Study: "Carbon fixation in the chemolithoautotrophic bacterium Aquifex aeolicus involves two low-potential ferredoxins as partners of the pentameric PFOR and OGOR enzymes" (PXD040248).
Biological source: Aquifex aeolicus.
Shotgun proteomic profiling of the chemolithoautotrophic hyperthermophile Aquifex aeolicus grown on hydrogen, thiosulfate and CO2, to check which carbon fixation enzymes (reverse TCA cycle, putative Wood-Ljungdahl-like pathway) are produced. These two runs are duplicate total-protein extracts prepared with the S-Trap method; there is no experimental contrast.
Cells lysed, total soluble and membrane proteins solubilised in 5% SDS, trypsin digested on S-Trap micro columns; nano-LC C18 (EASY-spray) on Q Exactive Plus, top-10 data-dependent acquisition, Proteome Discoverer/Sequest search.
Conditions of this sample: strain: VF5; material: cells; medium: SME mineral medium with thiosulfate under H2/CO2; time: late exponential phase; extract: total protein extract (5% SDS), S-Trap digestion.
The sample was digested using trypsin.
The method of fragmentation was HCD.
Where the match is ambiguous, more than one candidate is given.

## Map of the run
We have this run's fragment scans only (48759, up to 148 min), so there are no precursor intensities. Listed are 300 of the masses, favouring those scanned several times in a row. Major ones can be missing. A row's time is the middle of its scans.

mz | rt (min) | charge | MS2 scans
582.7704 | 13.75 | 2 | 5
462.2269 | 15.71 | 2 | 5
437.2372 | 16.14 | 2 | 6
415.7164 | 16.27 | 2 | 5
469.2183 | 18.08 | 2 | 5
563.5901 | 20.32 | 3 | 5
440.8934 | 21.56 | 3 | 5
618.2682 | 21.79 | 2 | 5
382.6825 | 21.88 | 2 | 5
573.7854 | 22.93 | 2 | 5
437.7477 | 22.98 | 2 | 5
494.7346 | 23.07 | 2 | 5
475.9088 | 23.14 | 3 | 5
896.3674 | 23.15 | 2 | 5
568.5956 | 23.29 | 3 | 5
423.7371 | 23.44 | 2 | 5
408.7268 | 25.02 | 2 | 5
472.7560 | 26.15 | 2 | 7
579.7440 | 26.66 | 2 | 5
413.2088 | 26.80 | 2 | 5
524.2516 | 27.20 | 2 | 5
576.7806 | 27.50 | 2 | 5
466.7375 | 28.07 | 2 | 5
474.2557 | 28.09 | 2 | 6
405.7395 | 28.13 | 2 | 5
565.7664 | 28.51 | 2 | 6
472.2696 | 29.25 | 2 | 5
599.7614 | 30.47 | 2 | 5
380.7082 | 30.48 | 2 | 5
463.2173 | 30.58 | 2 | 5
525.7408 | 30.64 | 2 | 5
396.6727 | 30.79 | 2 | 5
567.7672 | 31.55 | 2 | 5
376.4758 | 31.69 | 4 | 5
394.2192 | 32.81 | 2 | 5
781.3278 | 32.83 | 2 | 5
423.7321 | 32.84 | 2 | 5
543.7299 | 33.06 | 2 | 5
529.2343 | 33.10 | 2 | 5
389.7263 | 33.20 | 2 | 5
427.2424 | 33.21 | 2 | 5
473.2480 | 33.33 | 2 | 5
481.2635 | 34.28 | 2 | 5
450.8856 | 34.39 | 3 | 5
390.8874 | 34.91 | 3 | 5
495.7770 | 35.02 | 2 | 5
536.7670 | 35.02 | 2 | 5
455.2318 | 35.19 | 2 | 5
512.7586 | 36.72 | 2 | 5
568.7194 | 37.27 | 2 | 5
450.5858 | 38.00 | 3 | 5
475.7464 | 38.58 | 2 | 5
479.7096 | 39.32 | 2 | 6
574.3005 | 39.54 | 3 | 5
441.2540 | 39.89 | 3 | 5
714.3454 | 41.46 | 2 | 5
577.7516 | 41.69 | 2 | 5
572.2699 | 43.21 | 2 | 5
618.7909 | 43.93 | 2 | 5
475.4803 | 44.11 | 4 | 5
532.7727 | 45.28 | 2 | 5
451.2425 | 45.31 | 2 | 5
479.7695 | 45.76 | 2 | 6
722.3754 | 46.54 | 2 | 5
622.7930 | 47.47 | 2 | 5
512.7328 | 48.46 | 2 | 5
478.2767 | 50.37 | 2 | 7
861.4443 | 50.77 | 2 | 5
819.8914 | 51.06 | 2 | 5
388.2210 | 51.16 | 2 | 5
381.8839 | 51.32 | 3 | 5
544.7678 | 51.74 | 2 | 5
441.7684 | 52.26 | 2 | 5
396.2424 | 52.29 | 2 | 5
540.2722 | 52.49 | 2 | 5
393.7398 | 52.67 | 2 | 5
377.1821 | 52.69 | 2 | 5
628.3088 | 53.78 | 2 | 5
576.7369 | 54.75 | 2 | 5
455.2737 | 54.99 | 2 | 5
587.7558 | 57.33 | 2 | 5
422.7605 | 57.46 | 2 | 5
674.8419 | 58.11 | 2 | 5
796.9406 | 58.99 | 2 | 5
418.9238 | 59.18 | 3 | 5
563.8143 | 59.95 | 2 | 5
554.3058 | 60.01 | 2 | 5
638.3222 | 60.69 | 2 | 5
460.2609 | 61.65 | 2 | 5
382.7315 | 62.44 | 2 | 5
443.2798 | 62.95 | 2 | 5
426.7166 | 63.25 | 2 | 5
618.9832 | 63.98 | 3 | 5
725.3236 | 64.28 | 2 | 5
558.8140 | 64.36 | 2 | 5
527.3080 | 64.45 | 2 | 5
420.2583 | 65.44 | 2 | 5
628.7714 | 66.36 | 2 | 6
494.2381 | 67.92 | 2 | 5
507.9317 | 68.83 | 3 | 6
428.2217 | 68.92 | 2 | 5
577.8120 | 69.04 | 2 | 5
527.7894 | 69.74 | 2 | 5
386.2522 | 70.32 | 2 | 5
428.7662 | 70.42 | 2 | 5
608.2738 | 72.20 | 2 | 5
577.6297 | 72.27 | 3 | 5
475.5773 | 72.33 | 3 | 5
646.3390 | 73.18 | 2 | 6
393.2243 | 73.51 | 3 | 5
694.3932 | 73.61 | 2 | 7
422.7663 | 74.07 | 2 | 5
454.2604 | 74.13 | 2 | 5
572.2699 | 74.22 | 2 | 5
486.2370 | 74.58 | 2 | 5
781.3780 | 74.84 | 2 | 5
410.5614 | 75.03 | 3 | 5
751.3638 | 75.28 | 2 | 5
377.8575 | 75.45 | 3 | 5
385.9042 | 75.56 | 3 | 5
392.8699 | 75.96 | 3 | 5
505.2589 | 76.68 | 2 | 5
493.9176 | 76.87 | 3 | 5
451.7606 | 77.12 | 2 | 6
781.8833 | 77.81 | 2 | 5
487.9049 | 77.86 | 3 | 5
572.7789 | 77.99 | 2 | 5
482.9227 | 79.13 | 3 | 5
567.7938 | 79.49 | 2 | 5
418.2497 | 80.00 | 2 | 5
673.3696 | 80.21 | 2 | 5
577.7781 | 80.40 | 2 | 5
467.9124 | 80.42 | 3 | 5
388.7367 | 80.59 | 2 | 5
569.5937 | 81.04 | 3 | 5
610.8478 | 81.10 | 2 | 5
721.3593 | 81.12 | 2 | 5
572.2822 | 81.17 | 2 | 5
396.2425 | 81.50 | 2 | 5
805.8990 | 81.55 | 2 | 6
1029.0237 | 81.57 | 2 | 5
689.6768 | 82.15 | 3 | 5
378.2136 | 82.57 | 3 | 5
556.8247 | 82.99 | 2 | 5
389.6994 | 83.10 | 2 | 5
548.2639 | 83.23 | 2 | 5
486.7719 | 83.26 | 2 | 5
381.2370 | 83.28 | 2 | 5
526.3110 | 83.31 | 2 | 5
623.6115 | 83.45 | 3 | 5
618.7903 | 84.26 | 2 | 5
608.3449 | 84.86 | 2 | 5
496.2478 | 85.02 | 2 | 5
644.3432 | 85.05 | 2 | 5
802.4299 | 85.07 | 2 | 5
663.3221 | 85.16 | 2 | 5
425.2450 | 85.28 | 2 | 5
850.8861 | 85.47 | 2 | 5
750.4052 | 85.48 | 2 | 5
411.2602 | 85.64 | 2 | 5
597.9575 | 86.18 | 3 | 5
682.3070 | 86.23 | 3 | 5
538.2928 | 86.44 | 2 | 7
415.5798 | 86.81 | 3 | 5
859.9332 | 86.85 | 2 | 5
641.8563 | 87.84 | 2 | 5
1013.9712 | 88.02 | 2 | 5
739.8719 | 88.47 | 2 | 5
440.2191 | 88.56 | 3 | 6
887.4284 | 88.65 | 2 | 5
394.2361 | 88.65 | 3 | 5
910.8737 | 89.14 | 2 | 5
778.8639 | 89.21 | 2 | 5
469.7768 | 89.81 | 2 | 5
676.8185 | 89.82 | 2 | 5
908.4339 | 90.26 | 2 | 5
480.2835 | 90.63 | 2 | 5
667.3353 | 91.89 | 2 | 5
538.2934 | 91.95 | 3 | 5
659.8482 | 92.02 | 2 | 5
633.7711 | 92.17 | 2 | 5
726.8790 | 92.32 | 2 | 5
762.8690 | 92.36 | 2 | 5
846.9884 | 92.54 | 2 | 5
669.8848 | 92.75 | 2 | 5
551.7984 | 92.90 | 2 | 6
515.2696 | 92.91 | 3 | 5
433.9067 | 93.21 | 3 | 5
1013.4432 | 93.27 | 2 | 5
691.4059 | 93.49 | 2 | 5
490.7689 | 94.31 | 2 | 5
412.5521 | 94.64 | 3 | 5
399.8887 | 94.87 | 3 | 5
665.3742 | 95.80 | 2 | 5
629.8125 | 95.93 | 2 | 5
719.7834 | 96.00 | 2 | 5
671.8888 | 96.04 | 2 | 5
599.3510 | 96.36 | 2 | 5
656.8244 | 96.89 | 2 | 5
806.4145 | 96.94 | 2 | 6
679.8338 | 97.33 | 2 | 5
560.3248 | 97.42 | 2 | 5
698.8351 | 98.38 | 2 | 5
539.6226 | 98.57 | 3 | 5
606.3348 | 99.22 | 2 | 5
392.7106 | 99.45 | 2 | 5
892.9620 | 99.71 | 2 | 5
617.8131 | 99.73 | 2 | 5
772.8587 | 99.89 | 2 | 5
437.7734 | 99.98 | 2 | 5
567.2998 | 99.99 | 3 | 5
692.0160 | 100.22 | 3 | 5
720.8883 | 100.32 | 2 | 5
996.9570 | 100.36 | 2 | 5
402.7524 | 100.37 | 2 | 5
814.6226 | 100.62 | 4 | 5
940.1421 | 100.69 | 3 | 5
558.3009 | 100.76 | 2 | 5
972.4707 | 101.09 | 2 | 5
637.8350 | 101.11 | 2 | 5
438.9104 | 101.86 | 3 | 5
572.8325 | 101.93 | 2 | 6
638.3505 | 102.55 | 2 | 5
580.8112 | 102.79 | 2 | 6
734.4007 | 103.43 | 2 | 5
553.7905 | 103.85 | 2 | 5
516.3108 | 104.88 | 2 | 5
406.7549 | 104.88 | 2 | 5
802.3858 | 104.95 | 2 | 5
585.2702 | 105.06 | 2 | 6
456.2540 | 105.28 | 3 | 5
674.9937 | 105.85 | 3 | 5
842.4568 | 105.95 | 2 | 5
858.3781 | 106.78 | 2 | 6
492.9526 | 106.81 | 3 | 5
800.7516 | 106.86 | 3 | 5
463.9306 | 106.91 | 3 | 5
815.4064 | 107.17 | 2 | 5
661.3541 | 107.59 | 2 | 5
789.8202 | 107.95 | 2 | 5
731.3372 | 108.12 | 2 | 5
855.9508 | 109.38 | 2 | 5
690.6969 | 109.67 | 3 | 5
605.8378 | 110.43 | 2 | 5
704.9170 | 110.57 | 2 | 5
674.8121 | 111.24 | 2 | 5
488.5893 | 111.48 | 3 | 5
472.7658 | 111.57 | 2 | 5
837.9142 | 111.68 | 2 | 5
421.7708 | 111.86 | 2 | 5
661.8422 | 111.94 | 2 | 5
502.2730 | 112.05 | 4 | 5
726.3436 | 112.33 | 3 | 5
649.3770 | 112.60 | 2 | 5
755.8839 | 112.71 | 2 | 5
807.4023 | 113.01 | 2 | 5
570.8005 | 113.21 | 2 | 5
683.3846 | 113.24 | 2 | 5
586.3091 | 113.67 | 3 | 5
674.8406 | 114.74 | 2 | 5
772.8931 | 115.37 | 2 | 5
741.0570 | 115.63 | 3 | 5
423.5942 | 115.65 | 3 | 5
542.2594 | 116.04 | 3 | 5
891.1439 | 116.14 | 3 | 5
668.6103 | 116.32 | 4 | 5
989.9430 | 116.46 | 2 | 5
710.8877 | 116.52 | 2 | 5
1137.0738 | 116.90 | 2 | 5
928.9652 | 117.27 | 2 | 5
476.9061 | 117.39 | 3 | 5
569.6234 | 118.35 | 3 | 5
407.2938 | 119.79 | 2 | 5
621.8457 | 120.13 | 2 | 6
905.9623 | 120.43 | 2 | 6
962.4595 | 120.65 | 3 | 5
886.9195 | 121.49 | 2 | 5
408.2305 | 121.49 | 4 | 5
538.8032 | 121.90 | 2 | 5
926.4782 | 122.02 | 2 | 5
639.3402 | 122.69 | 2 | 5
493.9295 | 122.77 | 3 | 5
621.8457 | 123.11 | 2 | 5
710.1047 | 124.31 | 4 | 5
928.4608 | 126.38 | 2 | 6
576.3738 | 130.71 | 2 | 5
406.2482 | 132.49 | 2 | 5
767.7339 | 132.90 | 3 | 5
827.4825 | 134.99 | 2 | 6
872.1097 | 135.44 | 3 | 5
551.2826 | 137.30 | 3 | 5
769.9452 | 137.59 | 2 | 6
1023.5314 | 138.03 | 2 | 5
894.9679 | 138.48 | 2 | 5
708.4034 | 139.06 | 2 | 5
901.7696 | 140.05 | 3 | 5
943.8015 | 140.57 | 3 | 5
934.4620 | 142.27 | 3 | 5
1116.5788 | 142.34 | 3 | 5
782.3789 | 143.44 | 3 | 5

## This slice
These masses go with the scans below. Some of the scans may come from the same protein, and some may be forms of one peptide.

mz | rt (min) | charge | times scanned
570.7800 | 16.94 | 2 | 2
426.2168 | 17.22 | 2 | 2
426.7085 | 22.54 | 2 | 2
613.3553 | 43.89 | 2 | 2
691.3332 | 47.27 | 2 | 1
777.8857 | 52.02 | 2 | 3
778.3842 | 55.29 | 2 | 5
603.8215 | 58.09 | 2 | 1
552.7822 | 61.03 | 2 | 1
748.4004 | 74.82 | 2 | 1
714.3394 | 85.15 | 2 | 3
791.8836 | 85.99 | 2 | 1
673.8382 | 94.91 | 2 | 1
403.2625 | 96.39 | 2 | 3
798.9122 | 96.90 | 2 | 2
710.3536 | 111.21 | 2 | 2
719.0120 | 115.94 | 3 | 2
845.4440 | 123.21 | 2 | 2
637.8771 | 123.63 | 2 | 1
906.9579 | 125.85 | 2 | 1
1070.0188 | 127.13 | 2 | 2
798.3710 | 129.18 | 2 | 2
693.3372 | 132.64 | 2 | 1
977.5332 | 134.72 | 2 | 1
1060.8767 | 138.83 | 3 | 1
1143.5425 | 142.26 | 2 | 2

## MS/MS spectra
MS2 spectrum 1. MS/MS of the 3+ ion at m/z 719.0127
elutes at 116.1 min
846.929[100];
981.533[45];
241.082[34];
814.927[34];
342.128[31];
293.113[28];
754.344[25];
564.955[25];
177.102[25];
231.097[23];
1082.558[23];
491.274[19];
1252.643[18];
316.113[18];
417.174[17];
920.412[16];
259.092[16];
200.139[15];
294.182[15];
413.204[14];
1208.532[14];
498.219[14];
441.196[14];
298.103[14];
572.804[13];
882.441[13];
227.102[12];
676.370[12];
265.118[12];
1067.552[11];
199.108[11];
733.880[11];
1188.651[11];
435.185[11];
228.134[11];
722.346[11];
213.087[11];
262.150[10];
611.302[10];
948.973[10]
Possible sequences:
  EEGFPEDVGITVKPM[Oxidation]SEFK (almost certain, 99%)
Protein: Isocitrate dehydrogenase [NADP] (icd, O67480)
Peak assignments:
294.182: y2
754.344: y6
882.441: y7
1082.558: y9
1252.643: y11
676.370: y12^2
733.880: y13^2
846.929: y15^2
948.973: y17^2
259.092: b2
316.113: b3
814.927: y15-CH4SO^2
241.082: b2-H2O
298.103: b3-H2O
231.097: a2
199.108: internal PE-CO
227.102: internal PE
342.128: internal PED
441.196: internal PEDV
498.219: internal PEDVG
611.302: internal PEDVGI

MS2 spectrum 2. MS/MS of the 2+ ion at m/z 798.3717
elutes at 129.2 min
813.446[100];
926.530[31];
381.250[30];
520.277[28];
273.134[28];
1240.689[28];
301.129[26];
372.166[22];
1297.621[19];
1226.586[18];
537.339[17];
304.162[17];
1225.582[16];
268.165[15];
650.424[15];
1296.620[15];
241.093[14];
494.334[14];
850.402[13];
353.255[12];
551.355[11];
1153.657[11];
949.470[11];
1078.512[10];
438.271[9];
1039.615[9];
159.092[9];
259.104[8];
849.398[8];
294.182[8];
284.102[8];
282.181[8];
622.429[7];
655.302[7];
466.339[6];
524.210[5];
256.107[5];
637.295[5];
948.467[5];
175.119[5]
Possible sequences:
  NWAFEVAEEPEFK (almost certain, 99%)
Protein: Isocitrate dehydrogenase [NADP] (icd, O67480)
Peak assignments:
294.182: y2
520.277: y4
849.398: y7
948.467: y8
301.129: b2
372.166: b3
284.102: b2-NH3
273.134: a2
159.092: W immonium

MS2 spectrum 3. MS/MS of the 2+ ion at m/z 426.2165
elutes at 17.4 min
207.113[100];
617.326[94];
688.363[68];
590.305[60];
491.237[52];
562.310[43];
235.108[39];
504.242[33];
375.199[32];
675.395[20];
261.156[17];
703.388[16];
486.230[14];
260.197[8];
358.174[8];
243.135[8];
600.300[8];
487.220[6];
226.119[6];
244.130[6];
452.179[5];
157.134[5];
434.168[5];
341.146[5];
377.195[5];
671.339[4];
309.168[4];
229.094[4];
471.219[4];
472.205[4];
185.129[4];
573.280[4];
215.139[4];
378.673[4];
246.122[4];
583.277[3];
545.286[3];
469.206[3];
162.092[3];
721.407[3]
Possible sequences:
  YALENNK (almost certain, 99%)
Protein: Isocitrate dehydrogenase [NADP] (icd, O67480)
Peak assignments:
261.156: y2
375.199: y3
504.242: y4
617.326: y5
309.168: y5^2
688.363: y6
235.108: b2
244.130: y2-NH3
358.174: y3-NH3
486.230: y4-H2O
487.220: y4-NH3
600.300: y5-NH3
671.339: y6-NH3
207.113: a2
157.134: internal AL-CO
185.129: internal AL
215.139: internal LE-CO
229.094: internal NN
243.135: internal LE
471.219: internal LENN

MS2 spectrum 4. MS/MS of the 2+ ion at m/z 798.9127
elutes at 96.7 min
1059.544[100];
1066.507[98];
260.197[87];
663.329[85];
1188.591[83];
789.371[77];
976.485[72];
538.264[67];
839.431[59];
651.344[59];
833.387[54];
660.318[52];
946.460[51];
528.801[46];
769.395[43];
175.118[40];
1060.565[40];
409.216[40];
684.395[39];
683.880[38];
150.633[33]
Possible sequences:
  TAVHEILEVDDDIK (highly likely, 90%)
Protein: Type IV pilus assembly protein TapB (tapB, O67782)
Peak assignments:
260.197: y2
833.387: y7
946.460: y8
1059.544: y9
1188.591: y10
663.329: y11^2
409.216: b4
538.264: b5
651.344: b6
660.318: b12-H2O^2

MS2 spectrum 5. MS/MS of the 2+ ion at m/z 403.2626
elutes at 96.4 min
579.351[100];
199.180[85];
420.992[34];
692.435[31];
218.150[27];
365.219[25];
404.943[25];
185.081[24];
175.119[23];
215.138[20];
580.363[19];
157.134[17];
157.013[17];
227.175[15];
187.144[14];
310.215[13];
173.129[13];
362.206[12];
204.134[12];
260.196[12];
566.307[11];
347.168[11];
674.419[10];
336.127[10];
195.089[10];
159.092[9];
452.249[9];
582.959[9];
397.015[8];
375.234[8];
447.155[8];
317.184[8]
Possible sequences:
  LLTLFAK (highly likely, 95%)
Protein: Type IV pilus assembly protein TapB (tapB, O67782)
Peak assignments:
218.150: y2
365.219: y3
579.351: y5
692.435: y6
227.175: b2
674.419: y6-H2O
310.215: b3-H2O
199.180: a2
187.144: internal LT-CO
215.138: internal LT
362.206: internal TLF

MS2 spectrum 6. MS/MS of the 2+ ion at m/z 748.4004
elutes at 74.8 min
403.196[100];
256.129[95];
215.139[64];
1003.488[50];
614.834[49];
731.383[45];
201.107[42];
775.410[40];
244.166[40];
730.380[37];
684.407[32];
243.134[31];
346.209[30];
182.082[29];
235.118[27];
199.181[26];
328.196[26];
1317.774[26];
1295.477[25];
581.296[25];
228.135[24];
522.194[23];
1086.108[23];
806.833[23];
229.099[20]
Possible sequences: unidentified

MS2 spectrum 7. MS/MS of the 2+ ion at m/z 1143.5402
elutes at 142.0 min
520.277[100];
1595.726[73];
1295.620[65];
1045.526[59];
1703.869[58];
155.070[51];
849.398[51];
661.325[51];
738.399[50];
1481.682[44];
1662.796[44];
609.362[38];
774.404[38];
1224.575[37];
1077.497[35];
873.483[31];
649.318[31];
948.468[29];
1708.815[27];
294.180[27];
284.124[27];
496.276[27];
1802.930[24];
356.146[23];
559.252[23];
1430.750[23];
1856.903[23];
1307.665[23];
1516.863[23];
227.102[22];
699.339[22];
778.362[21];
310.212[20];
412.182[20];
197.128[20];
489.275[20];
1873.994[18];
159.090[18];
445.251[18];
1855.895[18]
Possible sequences:
  ATEGAFINWAFEVAEEPEFK isolated at M+1 (almost certain, 99%)
Protein: Isocitrate dehydrogenase [NADP] (icd, O67480)
Peak assignments:
294.180: y2
520.277: y4
649.318: y5
778.362: y6
849.398: y7
948.468: y8
1077.497: y9
1224.575: y10
1295.620: y11
1481.682: y12
1595.726: y13
1708.815: y14
1855.895: y15
284.124: b3-H2O
412.182: b5-H2O
559.252: b6-H2O
227.102: internal EP
356.146: internal EEP
159.090: W immonium
1856.903: y15 M+1

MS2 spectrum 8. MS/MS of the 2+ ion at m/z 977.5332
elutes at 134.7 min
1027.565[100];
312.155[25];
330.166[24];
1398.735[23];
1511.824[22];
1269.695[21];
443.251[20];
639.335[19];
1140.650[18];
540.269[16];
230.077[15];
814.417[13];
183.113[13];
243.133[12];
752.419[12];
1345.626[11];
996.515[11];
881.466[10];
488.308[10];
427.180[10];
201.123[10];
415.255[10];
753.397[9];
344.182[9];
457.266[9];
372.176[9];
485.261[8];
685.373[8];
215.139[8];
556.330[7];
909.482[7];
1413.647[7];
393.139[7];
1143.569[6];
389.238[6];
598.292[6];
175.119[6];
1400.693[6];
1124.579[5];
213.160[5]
Possible sequences:
  VTEILEEIPAEEIVIEK (almost certain, 99%)
Protein: Type IV pilus assembly protein TapB (tapB, O67782)
Peak assignments:
389.238: y3
488.308: y4
1027.565: y9
1140.650: y10
1269.695: y11
1398.735: y12
1511.824: y13
201.123: b2
330.166: b3
443.251: b4
556.330: b5
685.373: b6
814.417: b7
183.113: b2-H2O
312.155: b3-H2O
415.255: a4
213.160: internal IV
215.139: internal EI-CO
243.133: internal EI
344.182: internal TEI
372.176: internal LEE
427.180: internal PAEE
457.266: internal TEIL
485.261: internal EILE
540.269: internal PAEEI
639.335: internal PAEEIV

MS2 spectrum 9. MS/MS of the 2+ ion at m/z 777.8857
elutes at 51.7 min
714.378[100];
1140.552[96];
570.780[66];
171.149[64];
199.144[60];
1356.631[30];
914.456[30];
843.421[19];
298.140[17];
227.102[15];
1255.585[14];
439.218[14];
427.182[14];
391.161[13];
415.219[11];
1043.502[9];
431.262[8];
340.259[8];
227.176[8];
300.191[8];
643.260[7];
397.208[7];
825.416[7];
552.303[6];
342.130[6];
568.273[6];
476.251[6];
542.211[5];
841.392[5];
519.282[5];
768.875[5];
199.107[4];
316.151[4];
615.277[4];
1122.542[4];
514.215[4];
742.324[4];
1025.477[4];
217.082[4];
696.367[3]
Possible sequences:
  VVTDPEAEPGEGQVK (almost certain, 99%)
Protein: Isocitrate dehydrogenase [NADP] (icd, O67480)
Peak assignments:
431.262: y4
714.378: y7
843.421: y8
914.456: y9
1043.502: y10
1140.552: y11
570.780: y11^2
1255.585: y12
1356.631: y13
199.144: b2
300.191: b3
415.219: b4
841.392: b8
696.367: y7-H2O
825.416: y8-H2O
1122.542: y11-H2O
397.208: b4-H2O
171.149: a2
768.875: prec-H2O^2
199.107: internal PE-CO
217.082: internal TD
227.102: internal PE
298.140: internal PEA
316.151: internal VTD
342.130: internal DPE
427.182: internal PEAE
568.273: internal PGEGQV

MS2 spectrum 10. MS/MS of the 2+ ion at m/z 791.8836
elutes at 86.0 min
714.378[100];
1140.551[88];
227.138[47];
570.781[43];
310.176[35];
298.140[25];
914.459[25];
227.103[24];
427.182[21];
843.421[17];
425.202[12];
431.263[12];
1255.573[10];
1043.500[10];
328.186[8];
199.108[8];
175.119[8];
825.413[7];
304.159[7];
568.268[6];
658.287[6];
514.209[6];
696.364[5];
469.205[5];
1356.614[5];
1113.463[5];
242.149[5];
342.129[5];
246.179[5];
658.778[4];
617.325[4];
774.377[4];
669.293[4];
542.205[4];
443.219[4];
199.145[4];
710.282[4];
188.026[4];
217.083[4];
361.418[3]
Relative to scan 9, this peptide measures about 28.00 Da heavier. The peaks in common include scan 9's y7, y8, y9, y10, y11, y11^2, y12 and y13. Shifted by that mass: that scan's b2 to 227.138, b3 to 328.186, b4 to 443.219.
Possible sequences:
  [Formyl]-VVTDPEAEPGEGQVK (highly likely, 85%)
Protein: Isocitrate dehydrogenase [NADP] (icd, O67480)
Peak assignments:
246.179: y2
431.263: y4
617.325: y6
714.378: y7
843.421: y8
914.459: y9
1043.500: y10
1140.551: y11
570.781: y11^2
1255.573: y12
1356.614: y13
227.138: b2
328.186: b3
443.219: b4
696.364: y7-H2O
825.413: y8-H2O
310.176: b3-H2O
425.202: b4-H2O
199.145: a2
199.108: internal PE-CO
217.083: internal TD
227.103: internal PE
298.140: internal PEA
342.129: internal DPE
427.182: internal PEAE
469.205: internal PGEGQ
568.268: internal PGEGQV

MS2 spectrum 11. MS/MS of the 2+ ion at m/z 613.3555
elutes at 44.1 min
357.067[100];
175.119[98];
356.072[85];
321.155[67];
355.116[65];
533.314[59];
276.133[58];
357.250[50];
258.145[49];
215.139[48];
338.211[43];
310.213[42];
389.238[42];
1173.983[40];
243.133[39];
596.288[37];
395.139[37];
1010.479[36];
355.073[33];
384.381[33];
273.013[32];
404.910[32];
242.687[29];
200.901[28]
Possible sequences: no peptide assigned

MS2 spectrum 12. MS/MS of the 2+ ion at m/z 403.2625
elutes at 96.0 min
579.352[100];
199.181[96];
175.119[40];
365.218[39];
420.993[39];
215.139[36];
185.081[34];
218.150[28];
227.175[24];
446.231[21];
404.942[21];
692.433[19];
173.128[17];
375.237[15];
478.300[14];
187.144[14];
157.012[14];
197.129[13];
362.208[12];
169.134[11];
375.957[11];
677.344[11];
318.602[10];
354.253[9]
The same precursor as scan 5 and at about the same time. The peaks in common include scan 5's b2, y2, y3, y5 and y6.
Possible sequences:
  LLTLFAK (almost certain, 99%)
Protein: Type IV pilus assembly protein TapB (tapB, O67782)
Peak assignments:
218.150: y2
365.218: y3
478.300: y4
579.352: y5
692.433: y6
227.175: b2
199.181: a2
187.144: internal LT-CO
197.129: internal LT-H2O
215.139: internal LT
362.208: internal TLF

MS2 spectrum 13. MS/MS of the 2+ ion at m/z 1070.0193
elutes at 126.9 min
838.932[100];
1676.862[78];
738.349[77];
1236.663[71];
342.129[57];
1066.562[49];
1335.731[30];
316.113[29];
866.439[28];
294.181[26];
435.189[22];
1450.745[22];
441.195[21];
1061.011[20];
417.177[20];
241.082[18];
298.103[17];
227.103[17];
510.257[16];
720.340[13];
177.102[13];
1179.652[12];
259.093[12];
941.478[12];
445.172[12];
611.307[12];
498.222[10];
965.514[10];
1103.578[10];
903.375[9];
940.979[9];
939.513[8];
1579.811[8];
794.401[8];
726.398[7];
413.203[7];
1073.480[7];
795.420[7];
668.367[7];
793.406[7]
Relative to scan 1, the neutral mass is about 15.99 Da lighter. Shared peaks include that scan's b2, b3 and y2. Shifted by that mass, divided by the ion's charge: scan 1's y6 to 738.349, y7 to 866.439, y9 to 1066.562, y11 to 1236.663, y12^2 to 668.367.
Possible sequences:
  EEGFPEDVGITVKPMSEFK (almost certain, 99%)
Protein: Isocitrate dehydrogenase [NADP] (icd, O67480)
Peak assignments:
294.181: y2
510.257: y4
738.349: y6
866.439: y7
965.514: y8
1066.562: y9
1179.652: y10
1236.663: y11
1335.731: y12
668.367: y12^2
1579.811: y14
1676.862: y15
838.932: y15^2
940.979: y17^2
259.093: b2
316.113: b3
903.375: b8
1073.480: b10
720.340: y6-H2O
241.082: b2-H2O
298.103: b3-H2O
445.172: b4-H2O
1061.011: prec-H2O^2
227.103: internal PE
342.129: internal PED
441.195: internal PEDV
498.222: internal PEDVG
611.307: internal PEDVGI
941.478: y17^2 M+1

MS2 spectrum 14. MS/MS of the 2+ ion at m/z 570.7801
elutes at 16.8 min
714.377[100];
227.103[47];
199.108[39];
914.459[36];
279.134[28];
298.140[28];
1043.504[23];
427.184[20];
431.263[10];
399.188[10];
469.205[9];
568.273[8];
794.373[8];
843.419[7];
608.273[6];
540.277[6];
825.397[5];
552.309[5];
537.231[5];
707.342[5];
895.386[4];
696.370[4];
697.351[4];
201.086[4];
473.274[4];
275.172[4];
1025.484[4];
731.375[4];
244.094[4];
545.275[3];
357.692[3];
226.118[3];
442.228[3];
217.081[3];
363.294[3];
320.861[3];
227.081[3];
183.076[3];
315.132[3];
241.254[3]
Against scan 9, this peptide measures about 414.21 Da lighter. The peaks in common include scan 9's y4, y7, y8, y9 and y10. Shifted by that mass: that scan's b8 to 427.184 (b4 here).
Possible sequences:
  PEAEPGEGQVK (almost certain, 99%)
Protein: Isocitrate dehydrogenase [NADP] (icd, O67480)
Peak assignments:
431.263: y4
714.377: y7
357.692: y7^2
843.419: y8
914.459: y9
1043.504: y10
227.103: b2
298.140: b3
427.184: b4
895.386: b9
696.370: y7-H2O
697.351: y7-NH3
1025.484: y10-H2O
199.108: a2
399.188: a4
183.076: internal EA-H2O
201.086: internal EA
244.094: internal GEG
315.132: internal EGQ
469.205: internal PGEGQ
568.273: internal PGEGQV

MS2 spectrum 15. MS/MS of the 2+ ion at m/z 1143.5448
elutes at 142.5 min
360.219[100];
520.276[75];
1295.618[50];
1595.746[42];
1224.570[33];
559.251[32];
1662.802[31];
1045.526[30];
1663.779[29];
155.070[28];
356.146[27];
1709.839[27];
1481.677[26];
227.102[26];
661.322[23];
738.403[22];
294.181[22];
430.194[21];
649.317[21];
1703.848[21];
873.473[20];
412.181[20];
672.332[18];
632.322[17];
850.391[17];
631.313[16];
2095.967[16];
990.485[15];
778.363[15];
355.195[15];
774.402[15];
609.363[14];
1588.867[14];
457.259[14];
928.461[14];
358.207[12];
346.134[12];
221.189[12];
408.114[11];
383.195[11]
Possible sequences:
  ATEGAFINWAFEVAEEPEFK isolated at M+1 (highly likely, 90%)
Protein: Isocitrate dehydrogenase [NADP] (icd, O67480)
Peak assignments:
294.181: y2
520.276: y4
649.317: y5
778.363: y6
1224.570: y10
1295.618: y11
1481.677: y12
1595.746: y13
928.461: y15^2
430.194: b5
990.485: b9
631.313: y5-H2O
2095.967: y18-NH3
412.181: b5-H2O
559.251: b6-H2O
672.332: b7-H2O
227.102: internal EP
356.146: internal EEP
632.322: y5-H2O M+1

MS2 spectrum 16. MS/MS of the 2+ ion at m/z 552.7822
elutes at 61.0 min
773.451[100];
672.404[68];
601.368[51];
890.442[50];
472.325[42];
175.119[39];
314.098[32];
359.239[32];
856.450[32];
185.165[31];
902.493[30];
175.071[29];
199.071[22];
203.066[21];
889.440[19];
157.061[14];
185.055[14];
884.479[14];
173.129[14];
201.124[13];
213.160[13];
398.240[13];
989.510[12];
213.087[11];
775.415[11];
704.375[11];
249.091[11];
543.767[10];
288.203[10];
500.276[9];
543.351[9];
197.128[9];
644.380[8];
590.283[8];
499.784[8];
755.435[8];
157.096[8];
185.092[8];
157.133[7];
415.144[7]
Possible sequences:
  DSETAEIAIR (almost certain, 99%)
Protein: Type IV pilus assembly protein TapB (tapB, O67782)
Peak assignments:
175.119: y1
288.203: y2
359.239: y3
472.325: y4
601.368: y5
672.404: y6
773.451: y7
902.493: y8
203.066: b2
755.435: y7-H2O
884.479: y8-H2O
185.055: b2-H2O
314.098: b3-H2O
415.144: b4-H2O
175.071: a2

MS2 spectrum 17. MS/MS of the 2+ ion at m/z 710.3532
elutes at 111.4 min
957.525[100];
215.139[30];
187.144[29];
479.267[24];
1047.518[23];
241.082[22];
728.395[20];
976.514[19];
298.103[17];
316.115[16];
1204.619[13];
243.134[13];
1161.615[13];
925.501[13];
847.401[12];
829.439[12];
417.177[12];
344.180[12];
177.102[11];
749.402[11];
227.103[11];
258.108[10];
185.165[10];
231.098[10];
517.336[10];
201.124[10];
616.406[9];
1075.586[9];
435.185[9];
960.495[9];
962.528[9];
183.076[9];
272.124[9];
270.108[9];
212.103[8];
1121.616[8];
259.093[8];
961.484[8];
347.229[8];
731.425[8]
Relative to scan 13, the neutral mass is about 719.33 Da lighter. Shared peaks include scan 13's b2 and b3. Shifted by that mass, divided by the ion's charge: scan 13's y9 to 347.229 (y3 here), y11 to 517.336 (y5 here), y12 to 616.406 (y6 here), y15 to 957.525 (y9 here), y15^2 to 479.267 (y9^2 here).
Possible sequences:
  EEGFPEDVGITVK (almost certain, 99%)
Protein: Isocitrate dehydrogenase [NADP] (icd, O67480)
Peak assignments:
347.229: y3
517.336: y5
616.406: y6
731.425: y7
957.525: y9
479.267: y9^2
1161.615: y11
259.093: b2
316.115: b3
241.082: b2-H2O
298.103: b3-H2O
231.098: a2
187.144: internal IT-CO
201.124: internal TV
215.139: internal IT
227.103: internal PE
272.124: internal DVG

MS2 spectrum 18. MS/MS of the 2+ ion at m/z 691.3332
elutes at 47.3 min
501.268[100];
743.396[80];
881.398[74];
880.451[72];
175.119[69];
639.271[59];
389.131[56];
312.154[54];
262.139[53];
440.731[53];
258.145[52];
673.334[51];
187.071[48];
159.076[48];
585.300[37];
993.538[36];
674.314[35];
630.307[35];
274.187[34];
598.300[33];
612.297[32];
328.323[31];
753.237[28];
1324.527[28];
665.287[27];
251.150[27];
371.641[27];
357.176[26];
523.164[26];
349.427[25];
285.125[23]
Possible sequences:
  DASDIHIEPQEK (almost certain, 99%)
Protein: Type IV pilus assembly protein TapB (tapB, O67782)
Peak assignments:
501.268: y4
630.307: y5
743.396: y6
880.451: y7
440.731: y7^2
993.538: y8
598.300: y10^2
187.071: b2
389.131: b4
639.271: b6
881.398: b8
258.145: y2-H2O
612.297: y5-H2O
159.076: a2
251.150: internal IH

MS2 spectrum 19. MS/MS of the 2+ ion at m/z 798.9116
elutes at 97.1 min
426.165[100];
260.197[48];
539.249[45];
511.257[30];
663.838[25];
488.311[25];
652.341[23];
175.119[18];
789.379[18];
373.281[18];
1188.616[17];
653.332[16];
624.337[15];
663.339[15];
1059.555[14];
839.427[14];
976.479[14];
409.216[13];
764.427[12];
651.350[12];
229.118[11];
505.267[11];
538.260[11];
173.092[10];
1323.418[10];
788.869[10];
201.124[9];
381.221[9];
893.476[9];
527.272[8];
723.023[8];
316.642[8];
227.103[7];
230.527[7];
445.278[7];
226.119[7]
The same precursor as scan 4 and at about the same time. The peaks in common include that scan's b4, b5, b6, y2, y9, y10 and y11^2.
Possible sequences:
  TAVHEILEVDDDIK (almost certain, 99%)
Protein: Type IV pilus assembly protein TapB (tapB, O67782)
Peak assignments:
260.197: y2
1059.555: y9
1188.616: y10
663.339: y11^2
173.092: b2
409.216: b4
538.260: b5
651.350: b6
764.427: b7
893.476: b8

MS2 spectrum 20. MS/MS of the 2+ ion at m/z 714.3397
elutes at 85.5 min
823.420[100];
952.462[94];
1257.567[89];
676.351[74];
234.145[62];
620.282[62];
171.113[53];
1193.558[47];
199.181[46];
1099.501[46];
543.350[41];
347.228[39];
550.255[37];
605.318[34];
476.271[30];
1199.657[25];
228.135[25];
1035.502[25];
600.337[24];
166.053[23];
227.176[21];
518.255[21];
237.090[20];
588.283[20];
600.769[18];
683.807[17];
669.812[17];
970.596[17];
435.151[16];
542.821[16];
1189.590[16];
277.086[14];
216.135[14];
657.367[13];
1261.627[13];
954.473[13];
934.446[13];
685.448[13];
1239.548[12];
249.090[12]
Possible sequences:
  AVGTM[Oxidation]EFAEEISK (almost certain, 99%)
Protein: Isocitrate dehydrogenase [NADP] (icd, O67480)
Peak assignments:
234.145: y2
347.228: y3
476.271: y4
605.318: y5
676.351: y6
823.420: y7
952.462: y8
1099.501: y9
550.255: y9^2
1257.567: y11
171.113: b2
228.135: b3
216.135: y2-H2O
588.283: y5-NH3
934.446: y8-H2O
1035.502: y9-CH4SO
518.255: y9-CH4SO^2
1239.548: y11-H2O
620.282: y11-H2O^2
669.812: y12-H2O^2
249.090: internal TM[Oxidation]
277.086: internal M[Oxidation]E
435.151: internal GTM[Oxidation]E

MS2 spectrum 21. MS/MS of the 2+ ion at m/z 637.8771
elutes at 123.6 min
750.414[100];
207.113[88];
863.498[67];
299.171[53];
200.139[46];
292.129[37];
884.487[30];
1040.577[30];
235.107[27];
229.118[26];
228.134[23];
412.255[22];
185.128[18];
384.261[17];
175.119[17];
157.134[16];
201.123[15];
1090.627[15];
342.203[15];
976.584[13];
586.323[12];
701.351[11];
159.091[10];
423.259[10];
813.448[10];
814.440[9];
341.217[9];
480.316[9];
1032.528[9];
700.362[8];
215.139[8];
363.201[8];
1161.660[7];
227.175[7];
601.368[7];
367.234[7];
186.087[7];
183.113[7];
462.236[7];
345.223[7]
Possible sequences:
  LANLIIYEAVR (almost certain, 99%)
Protein: Type IV pilus assembly protein TapB (tapB, O67782)
Peak assignments:
175.119: y1
345.223: y3
750.414: y6
863.498: y7
976.584: y8
1090.627: y9
1161.660: y10
185.128: b2
299.171: b3
412.255: b4
157.134: a2
384.261: a4
341.217: internal NLI
Probably mixed in: SFGVAINYYIK (2+), giving b2 235.107, b3 292.129, y3 423.259, b5 462.236, y4 586.323, y5 700.362, y6 813.448, y7 884.487, y9 1040.577

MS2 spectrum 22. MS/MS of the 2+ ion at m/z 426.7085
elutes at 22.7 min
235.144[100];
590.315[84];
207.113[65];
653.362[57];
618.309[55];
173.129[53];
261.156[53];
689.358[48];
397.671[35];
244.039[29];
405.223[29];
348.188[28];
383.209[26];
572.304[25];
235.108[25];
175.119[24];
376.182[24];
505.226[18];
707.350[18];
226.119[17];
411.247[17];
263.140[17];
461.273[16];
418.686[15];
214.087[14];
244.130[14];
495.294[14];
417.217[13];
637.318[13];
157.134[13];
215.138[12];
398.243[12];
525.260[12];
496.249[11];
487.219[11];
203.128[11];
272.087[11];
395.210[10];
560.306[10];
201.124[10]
Compared with scan 3, this peptide measures about 0.98 Da heavier. The peaks in common include scan 3's b2 and y2. Moved by the same mass: that scan's y3 to 376.182, y4 to 505.226, y5 to 618.309.
Possible sequences:
  YALEN[Deamidated]NK (almost certain, 98%)
Protein: Isocitrate dehydrogenase [NADP] (icd, O67480)
Peak assignments:
261.156: y2
376.182: y3
505.226: y4
618.309: y5
235.108: b2
348.188: b3
244.130: y2-NH3
487.219: y4-H2O
207.113: a2

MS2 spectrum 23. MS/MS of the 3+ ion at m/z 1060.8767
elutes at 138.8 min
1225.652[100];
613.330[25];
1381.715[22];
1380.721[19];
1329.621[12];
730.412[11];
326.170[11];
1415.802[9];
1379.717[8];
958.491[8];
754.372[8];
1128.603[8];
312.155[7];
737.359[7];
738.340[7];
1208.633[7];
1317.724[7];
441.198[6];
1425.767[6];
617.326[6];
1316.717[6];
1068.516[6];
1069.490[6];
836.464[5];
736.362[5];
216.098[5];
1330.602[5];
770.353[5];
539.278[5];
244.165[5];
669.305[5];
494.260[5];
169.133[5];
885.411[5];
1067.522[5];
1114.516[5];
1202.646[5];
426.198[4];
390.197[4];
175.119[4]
Possible sequences:
  NTPDVNIMTVEDPVEVSIPGINQVQVNEK isolated at M+2 (highly likely, 90%)
Protein: Type IV pilus assembly protein TapB (tapB, O67782)
Peak assignments:
390.197: y3
617.326: y5
958.491: y8
1128.603: y10
1225.652: y11
613.330: y11^2
1425.767: y13
216.098: b2
754.372: b7
885.411: b8
1208.633: y11-NH3
736.362: b7-H2O
1067.522: b10-H2O
312.155: internal PDV
326.170: internal PVE
426.198: internal PDVN
441.198: internal VEDP
539.278: internal PDVNI
737.359: b7-H2O M+1
1068.516: b10-H2O M+1

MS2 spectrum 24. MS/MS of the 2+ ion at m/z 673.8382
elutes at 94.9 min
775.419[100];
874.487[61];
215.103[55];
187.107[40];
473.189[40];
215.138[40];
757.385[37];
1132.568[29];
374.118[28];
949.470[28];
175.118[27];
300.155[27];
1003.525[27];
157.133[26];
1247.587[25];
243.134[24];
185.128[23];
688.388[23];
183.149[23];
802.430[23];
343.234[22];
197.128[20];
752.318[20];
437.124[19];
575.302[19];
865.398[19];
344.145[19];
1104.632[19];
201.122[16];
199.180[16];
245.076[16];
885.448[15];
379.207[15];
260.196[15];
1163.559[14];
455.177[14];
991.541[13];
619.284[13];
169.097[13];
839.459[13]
Possible sequences:
  VDEEVSLDEALK (almost certain, 99%)
Protein: Type IV pilus assembly protein TapB (tapB, O67782)
Peak assignments:
260.196: y2
575.302: y5
688.388: y6
775.419: y7
874.487: y8
1003.525: y9
1132.568: y10
1247.587: y11
215.103: b2
344.145: b3
473.189: b4
379.207: y7-H2O^2
455.177: b4-H2O
187.107: a2
157.133: internal AL-CO
185.128: internal AL
201.122: internal SL
245.076: internal DE
374.118: internal DEE

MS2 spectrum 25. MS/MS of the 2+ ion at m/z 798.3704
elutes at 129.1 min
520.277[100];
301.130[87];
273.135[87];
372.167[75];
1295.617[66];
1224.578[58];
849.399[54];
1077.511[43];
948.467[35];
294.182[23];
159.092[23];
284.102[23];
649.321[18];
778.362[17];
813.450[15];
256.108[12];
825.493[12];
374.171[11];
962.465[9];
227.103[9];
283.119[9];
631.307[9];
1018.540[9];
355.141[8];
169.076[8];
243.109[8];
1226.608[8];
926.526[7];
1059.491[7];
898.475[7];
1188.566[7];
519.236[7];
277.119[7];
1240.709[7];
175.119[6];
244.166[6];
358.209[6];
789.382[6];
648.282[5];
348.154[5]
Same precursor as scan 2 and at about the same time. Shared peaks include scan 2's b2, b3, y2, y4, y7 and y8.
Possible sequences:
  NWAFEVAEEPEFK (almost certain, 99%)
Protein: Isocitrate dehydrogenase [NADP] (icd, O67480)
Peak assignments:
294.182: y2
520.277: y4
649.321: y5
778.362: y6
849.399: y7
948.467: y8
1077.511: y9
1224.578: y10
1295.617: y11
301.130: b2
372.167: b3
519.236: b4
648.282: b5
631.307: y5-H2O
1059.491: y9-H2O
283.119: b2-H2O
284.102: b2-NH3
355.141: b3-NH3
273.135: a2
227.103: internal EP
277.119: internal FE
348.154: internal AFE
374.171: internal PEF
159.092: W immonium

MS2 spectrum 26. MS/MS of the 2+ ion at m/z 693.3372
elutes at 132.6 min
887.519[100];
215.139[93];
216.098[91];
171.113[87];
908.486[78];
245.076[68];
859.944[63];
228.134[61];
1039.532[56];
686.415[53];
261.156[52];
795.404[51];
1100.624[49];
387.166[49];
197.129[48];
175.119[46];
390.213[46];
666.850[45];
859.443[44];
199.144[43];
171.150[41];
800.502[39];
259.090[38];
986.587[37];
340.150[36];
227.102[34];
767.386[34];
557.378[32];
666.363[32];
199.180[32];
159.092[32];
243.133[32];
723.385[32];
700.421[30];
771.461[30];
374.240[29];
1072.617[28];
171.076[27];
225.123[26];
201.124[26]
Possible sequences:
  SGAMMLEYIGWK (highly likely, 90%)
Protein: Isocitrate dehydrogenase [NADP] (icd, O67480)
Peak assignments:
390.213: y3
666.363: y5
795.404: y6
908.486: y7
1039.532: y8
216.098: b3
159.092: W immonium

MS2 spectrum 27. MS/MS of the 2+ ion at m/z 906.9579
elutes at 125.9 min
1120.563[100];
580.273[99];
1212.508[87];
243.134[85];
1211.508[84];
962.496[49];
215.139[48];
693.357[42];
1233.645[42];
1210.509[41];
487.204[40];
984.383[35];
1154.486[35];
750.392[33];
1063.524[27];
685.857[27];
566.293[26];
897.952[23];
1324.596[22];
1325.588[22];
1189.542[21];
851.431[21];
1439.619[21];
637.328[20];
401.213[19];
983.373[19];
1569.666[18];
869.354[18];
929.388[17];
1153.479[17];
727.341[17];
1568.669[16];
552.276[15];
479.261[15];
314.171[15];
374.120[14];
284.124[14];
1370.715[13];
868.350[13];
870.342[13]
Possible sequences:
  [Formyl]-TLAEHIGTPDIASGFQK (more likely than not, 75%)
Protein: Isocitrate dehydrogenase [NADP] (icd, O67480), if the peptide is right
Peak assignments:
479.261: y4
566.293: y5
637.328: y6
962.496: y9
1120.563: y11
1233.645: y12
1370.715: y13
685.857: y13^2
243.134: b2
314.171: b3
580.273: b5
693.357: b6
851.431: b8
552.276: y11-NH3^2
215.139: a2
897.952: prec-H2O^2

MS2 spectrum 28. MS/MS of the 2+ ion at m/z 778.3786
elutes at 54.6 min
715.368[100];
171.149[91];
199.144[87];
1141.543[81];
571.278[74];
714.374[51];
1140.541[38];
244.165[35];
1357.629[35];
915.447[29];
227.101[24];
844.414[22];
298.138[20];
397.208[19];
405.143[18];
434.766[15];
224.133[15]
Compared with scan 9, the neutral mass is about 0.99 Da heavier. Recurring here: scan 9's b2. Shifted by that mass, divided by the ion's charge: scan 9's y7 to 715.368, y8 to 844.414, y9 to 915.447, y11 to 1141.543, y11^2 to 571.278.
Possible sequences:
  VVTDPEAEPGEGQ[Deamidated]VK (more likely than not, 80%)
Protein: Isocitrate dehydrogenase [NADP] (icd, O67480), if the peptide is right
Peak assignments:
715.368: y7
844.414: y8
915.447: y9
1141.543: y11
571.278: y11^2
1357.629: y13
199.144: b2
397.208: b4-H2O
171.149: a2

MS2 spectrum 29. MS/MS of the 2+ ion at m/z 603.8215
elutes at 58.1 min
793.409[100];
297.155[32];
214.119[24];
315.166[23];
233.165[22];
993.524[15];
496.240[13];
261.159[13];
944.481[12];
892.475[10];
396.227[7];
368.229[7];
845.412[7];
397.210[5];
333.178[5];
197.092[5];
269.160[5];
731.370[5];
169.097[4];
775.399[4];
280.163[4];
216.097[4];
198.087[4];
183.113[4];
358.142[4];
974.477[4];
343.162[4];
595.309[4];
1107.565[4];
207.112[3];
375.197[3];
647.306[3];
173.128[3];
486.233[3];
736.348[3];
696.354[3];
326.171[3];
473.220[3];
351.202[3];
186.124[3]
Possible sequences:
  VNTVPTVYGEK (almost certain, 99%)
Protein: Type IV pilus assembly protein TapB (tapB, O67782)
Peak assignments:
333.178: y3
496.240: y4
595.309: y5
696.354: y6
793.409: y7
397.210: y7^2
892.475: y8
993.524: y9
1107.565: y10
214.119: b2
315.166: b3
775.399: y7-H2O
197.092: b2-NH3
297.155: b3-H2O
396.227: b4-H2O
186.124: a2
198.087: internal NT-H2O
216.097: internal NT
647.306: internal PTVYGE

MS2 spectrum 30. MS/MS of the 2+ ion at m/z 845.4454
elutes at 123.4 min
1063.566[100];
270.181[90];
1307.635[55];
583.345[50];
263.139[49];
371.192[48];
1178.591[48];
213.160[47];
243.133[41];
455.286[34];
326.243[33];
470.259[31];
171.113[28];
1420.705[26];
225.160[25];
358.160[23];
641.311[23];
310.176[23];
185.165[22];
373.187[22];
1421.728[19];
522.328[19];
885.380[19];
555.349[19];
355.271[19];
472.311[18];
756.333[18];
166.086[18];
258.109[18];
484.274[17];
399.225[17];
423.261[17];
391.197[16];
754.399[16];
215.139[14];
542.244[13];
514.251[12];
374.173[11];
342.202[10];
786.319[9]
Possible sequences:
  IGVIEDPSEEVVIYK (highly likely, 90%)
Protein: Type IV pilus assembly protein TapB (tapB, O67782)
Peak assignments:
310.176: y2
423.261: y3
522.328: y4
1063.566: y9
1178.591: y10
1307.635: y11
171.113: b2
270.181: b3
342.202: internal VIE
358.160: internal IED
399.225: internal GVIE
542.244: internal PSEEV
641.311: internal PSEEVV

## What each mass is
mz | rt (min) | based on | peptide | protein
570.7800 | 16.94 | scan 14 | PEAEPGEGQVK | icd
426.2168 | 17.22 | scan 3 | YALENNK | icd
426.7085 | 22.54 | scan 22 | YALEN[Deamidated]NK | icd
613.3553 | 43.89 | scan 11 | unlabelled | -
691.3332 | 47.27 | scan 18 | DASDIHIEPQEK | tapB
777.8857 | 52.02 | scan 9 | VVTDPEAEPGEGQVK | icd
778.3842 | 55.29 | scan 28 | VVTDPEAEPGEGQ[Deamidated]VK (uncertain) | icd, if the peptide is right
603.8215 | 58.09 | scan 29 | VNTVPTVYGEK | tapB
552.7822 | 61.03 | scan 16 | DSETAEIAIR | tapB
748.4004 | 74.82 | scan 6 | unlabelled | -
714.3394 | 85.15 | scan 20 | AVGTM[Oxidation]EFAEEISK | icd
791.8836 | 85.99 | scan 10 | [Formyl]-VVTDPEAEPGEGQVK | icd
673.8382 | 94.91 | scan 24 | VDEEVSLDEALK | tapB
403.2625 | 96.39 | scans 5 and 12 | LLTLFAK | tapB
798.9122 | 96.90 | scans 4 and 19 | TAVHEILEVDDDIK | tapB
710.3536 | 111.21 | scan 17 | EEGFPEDVGITVK | icd
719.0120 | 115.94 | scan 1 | EEGFPEDVGITVKPM[Oxidation]SEFK | icd
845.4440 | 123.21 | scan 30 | IGVIEDPSEEVVIYK | tapB
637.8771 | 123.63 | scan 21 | LANLIIYEAVR | tapB
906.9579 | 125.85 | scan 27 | [Formyl]-TLAEHIGTPDIASGFQK (uncertain) | icd, if the peptide is right
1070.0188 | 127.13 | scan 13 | EEGFPEDVGITVKPMSEFK | icd
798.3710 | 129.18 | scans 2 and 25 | NWAFEVAEEPEFK | icd
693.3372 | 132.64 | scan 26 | SGAMMLEYIGWK | icd
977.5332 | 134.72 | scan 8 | VTEILEEIPAEEIVIEK | tapB
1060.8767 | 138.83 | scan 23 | NTPDVNIMTVEDPVEVSIPGINQVQVNEK isolated at M+2 | tapB
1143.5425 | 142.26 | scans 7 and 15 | ATEGAFINWAFEVAEEPEFK isolated at M+1 | icd

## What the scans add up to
- Scans 1, 2, 3, 7, 9, 10, 13, 14, 15, 17, 20, 22, 25 and 26: 9 peptides of Isocitrate dehydrogenase [NADP] (icd, O67480). These scans cover residues 196-214, 225-231, 245-264, 267-281, 364-375 and 411-423 of its 426 residues. Scans 27 and 28 may belong here too.
- Scans 4, 5, 8, 12, 16, 18, 19, 21, 23, 24, 29 and 30: 10 peptides of Type IV pilus assembly protein TapB (tapB, O67782). These scans cover residues 9-15, 146-174, 184-194, 196-207, 269-279, 341-369, 396-405, 473-487 and 505-518 of its 566 residues.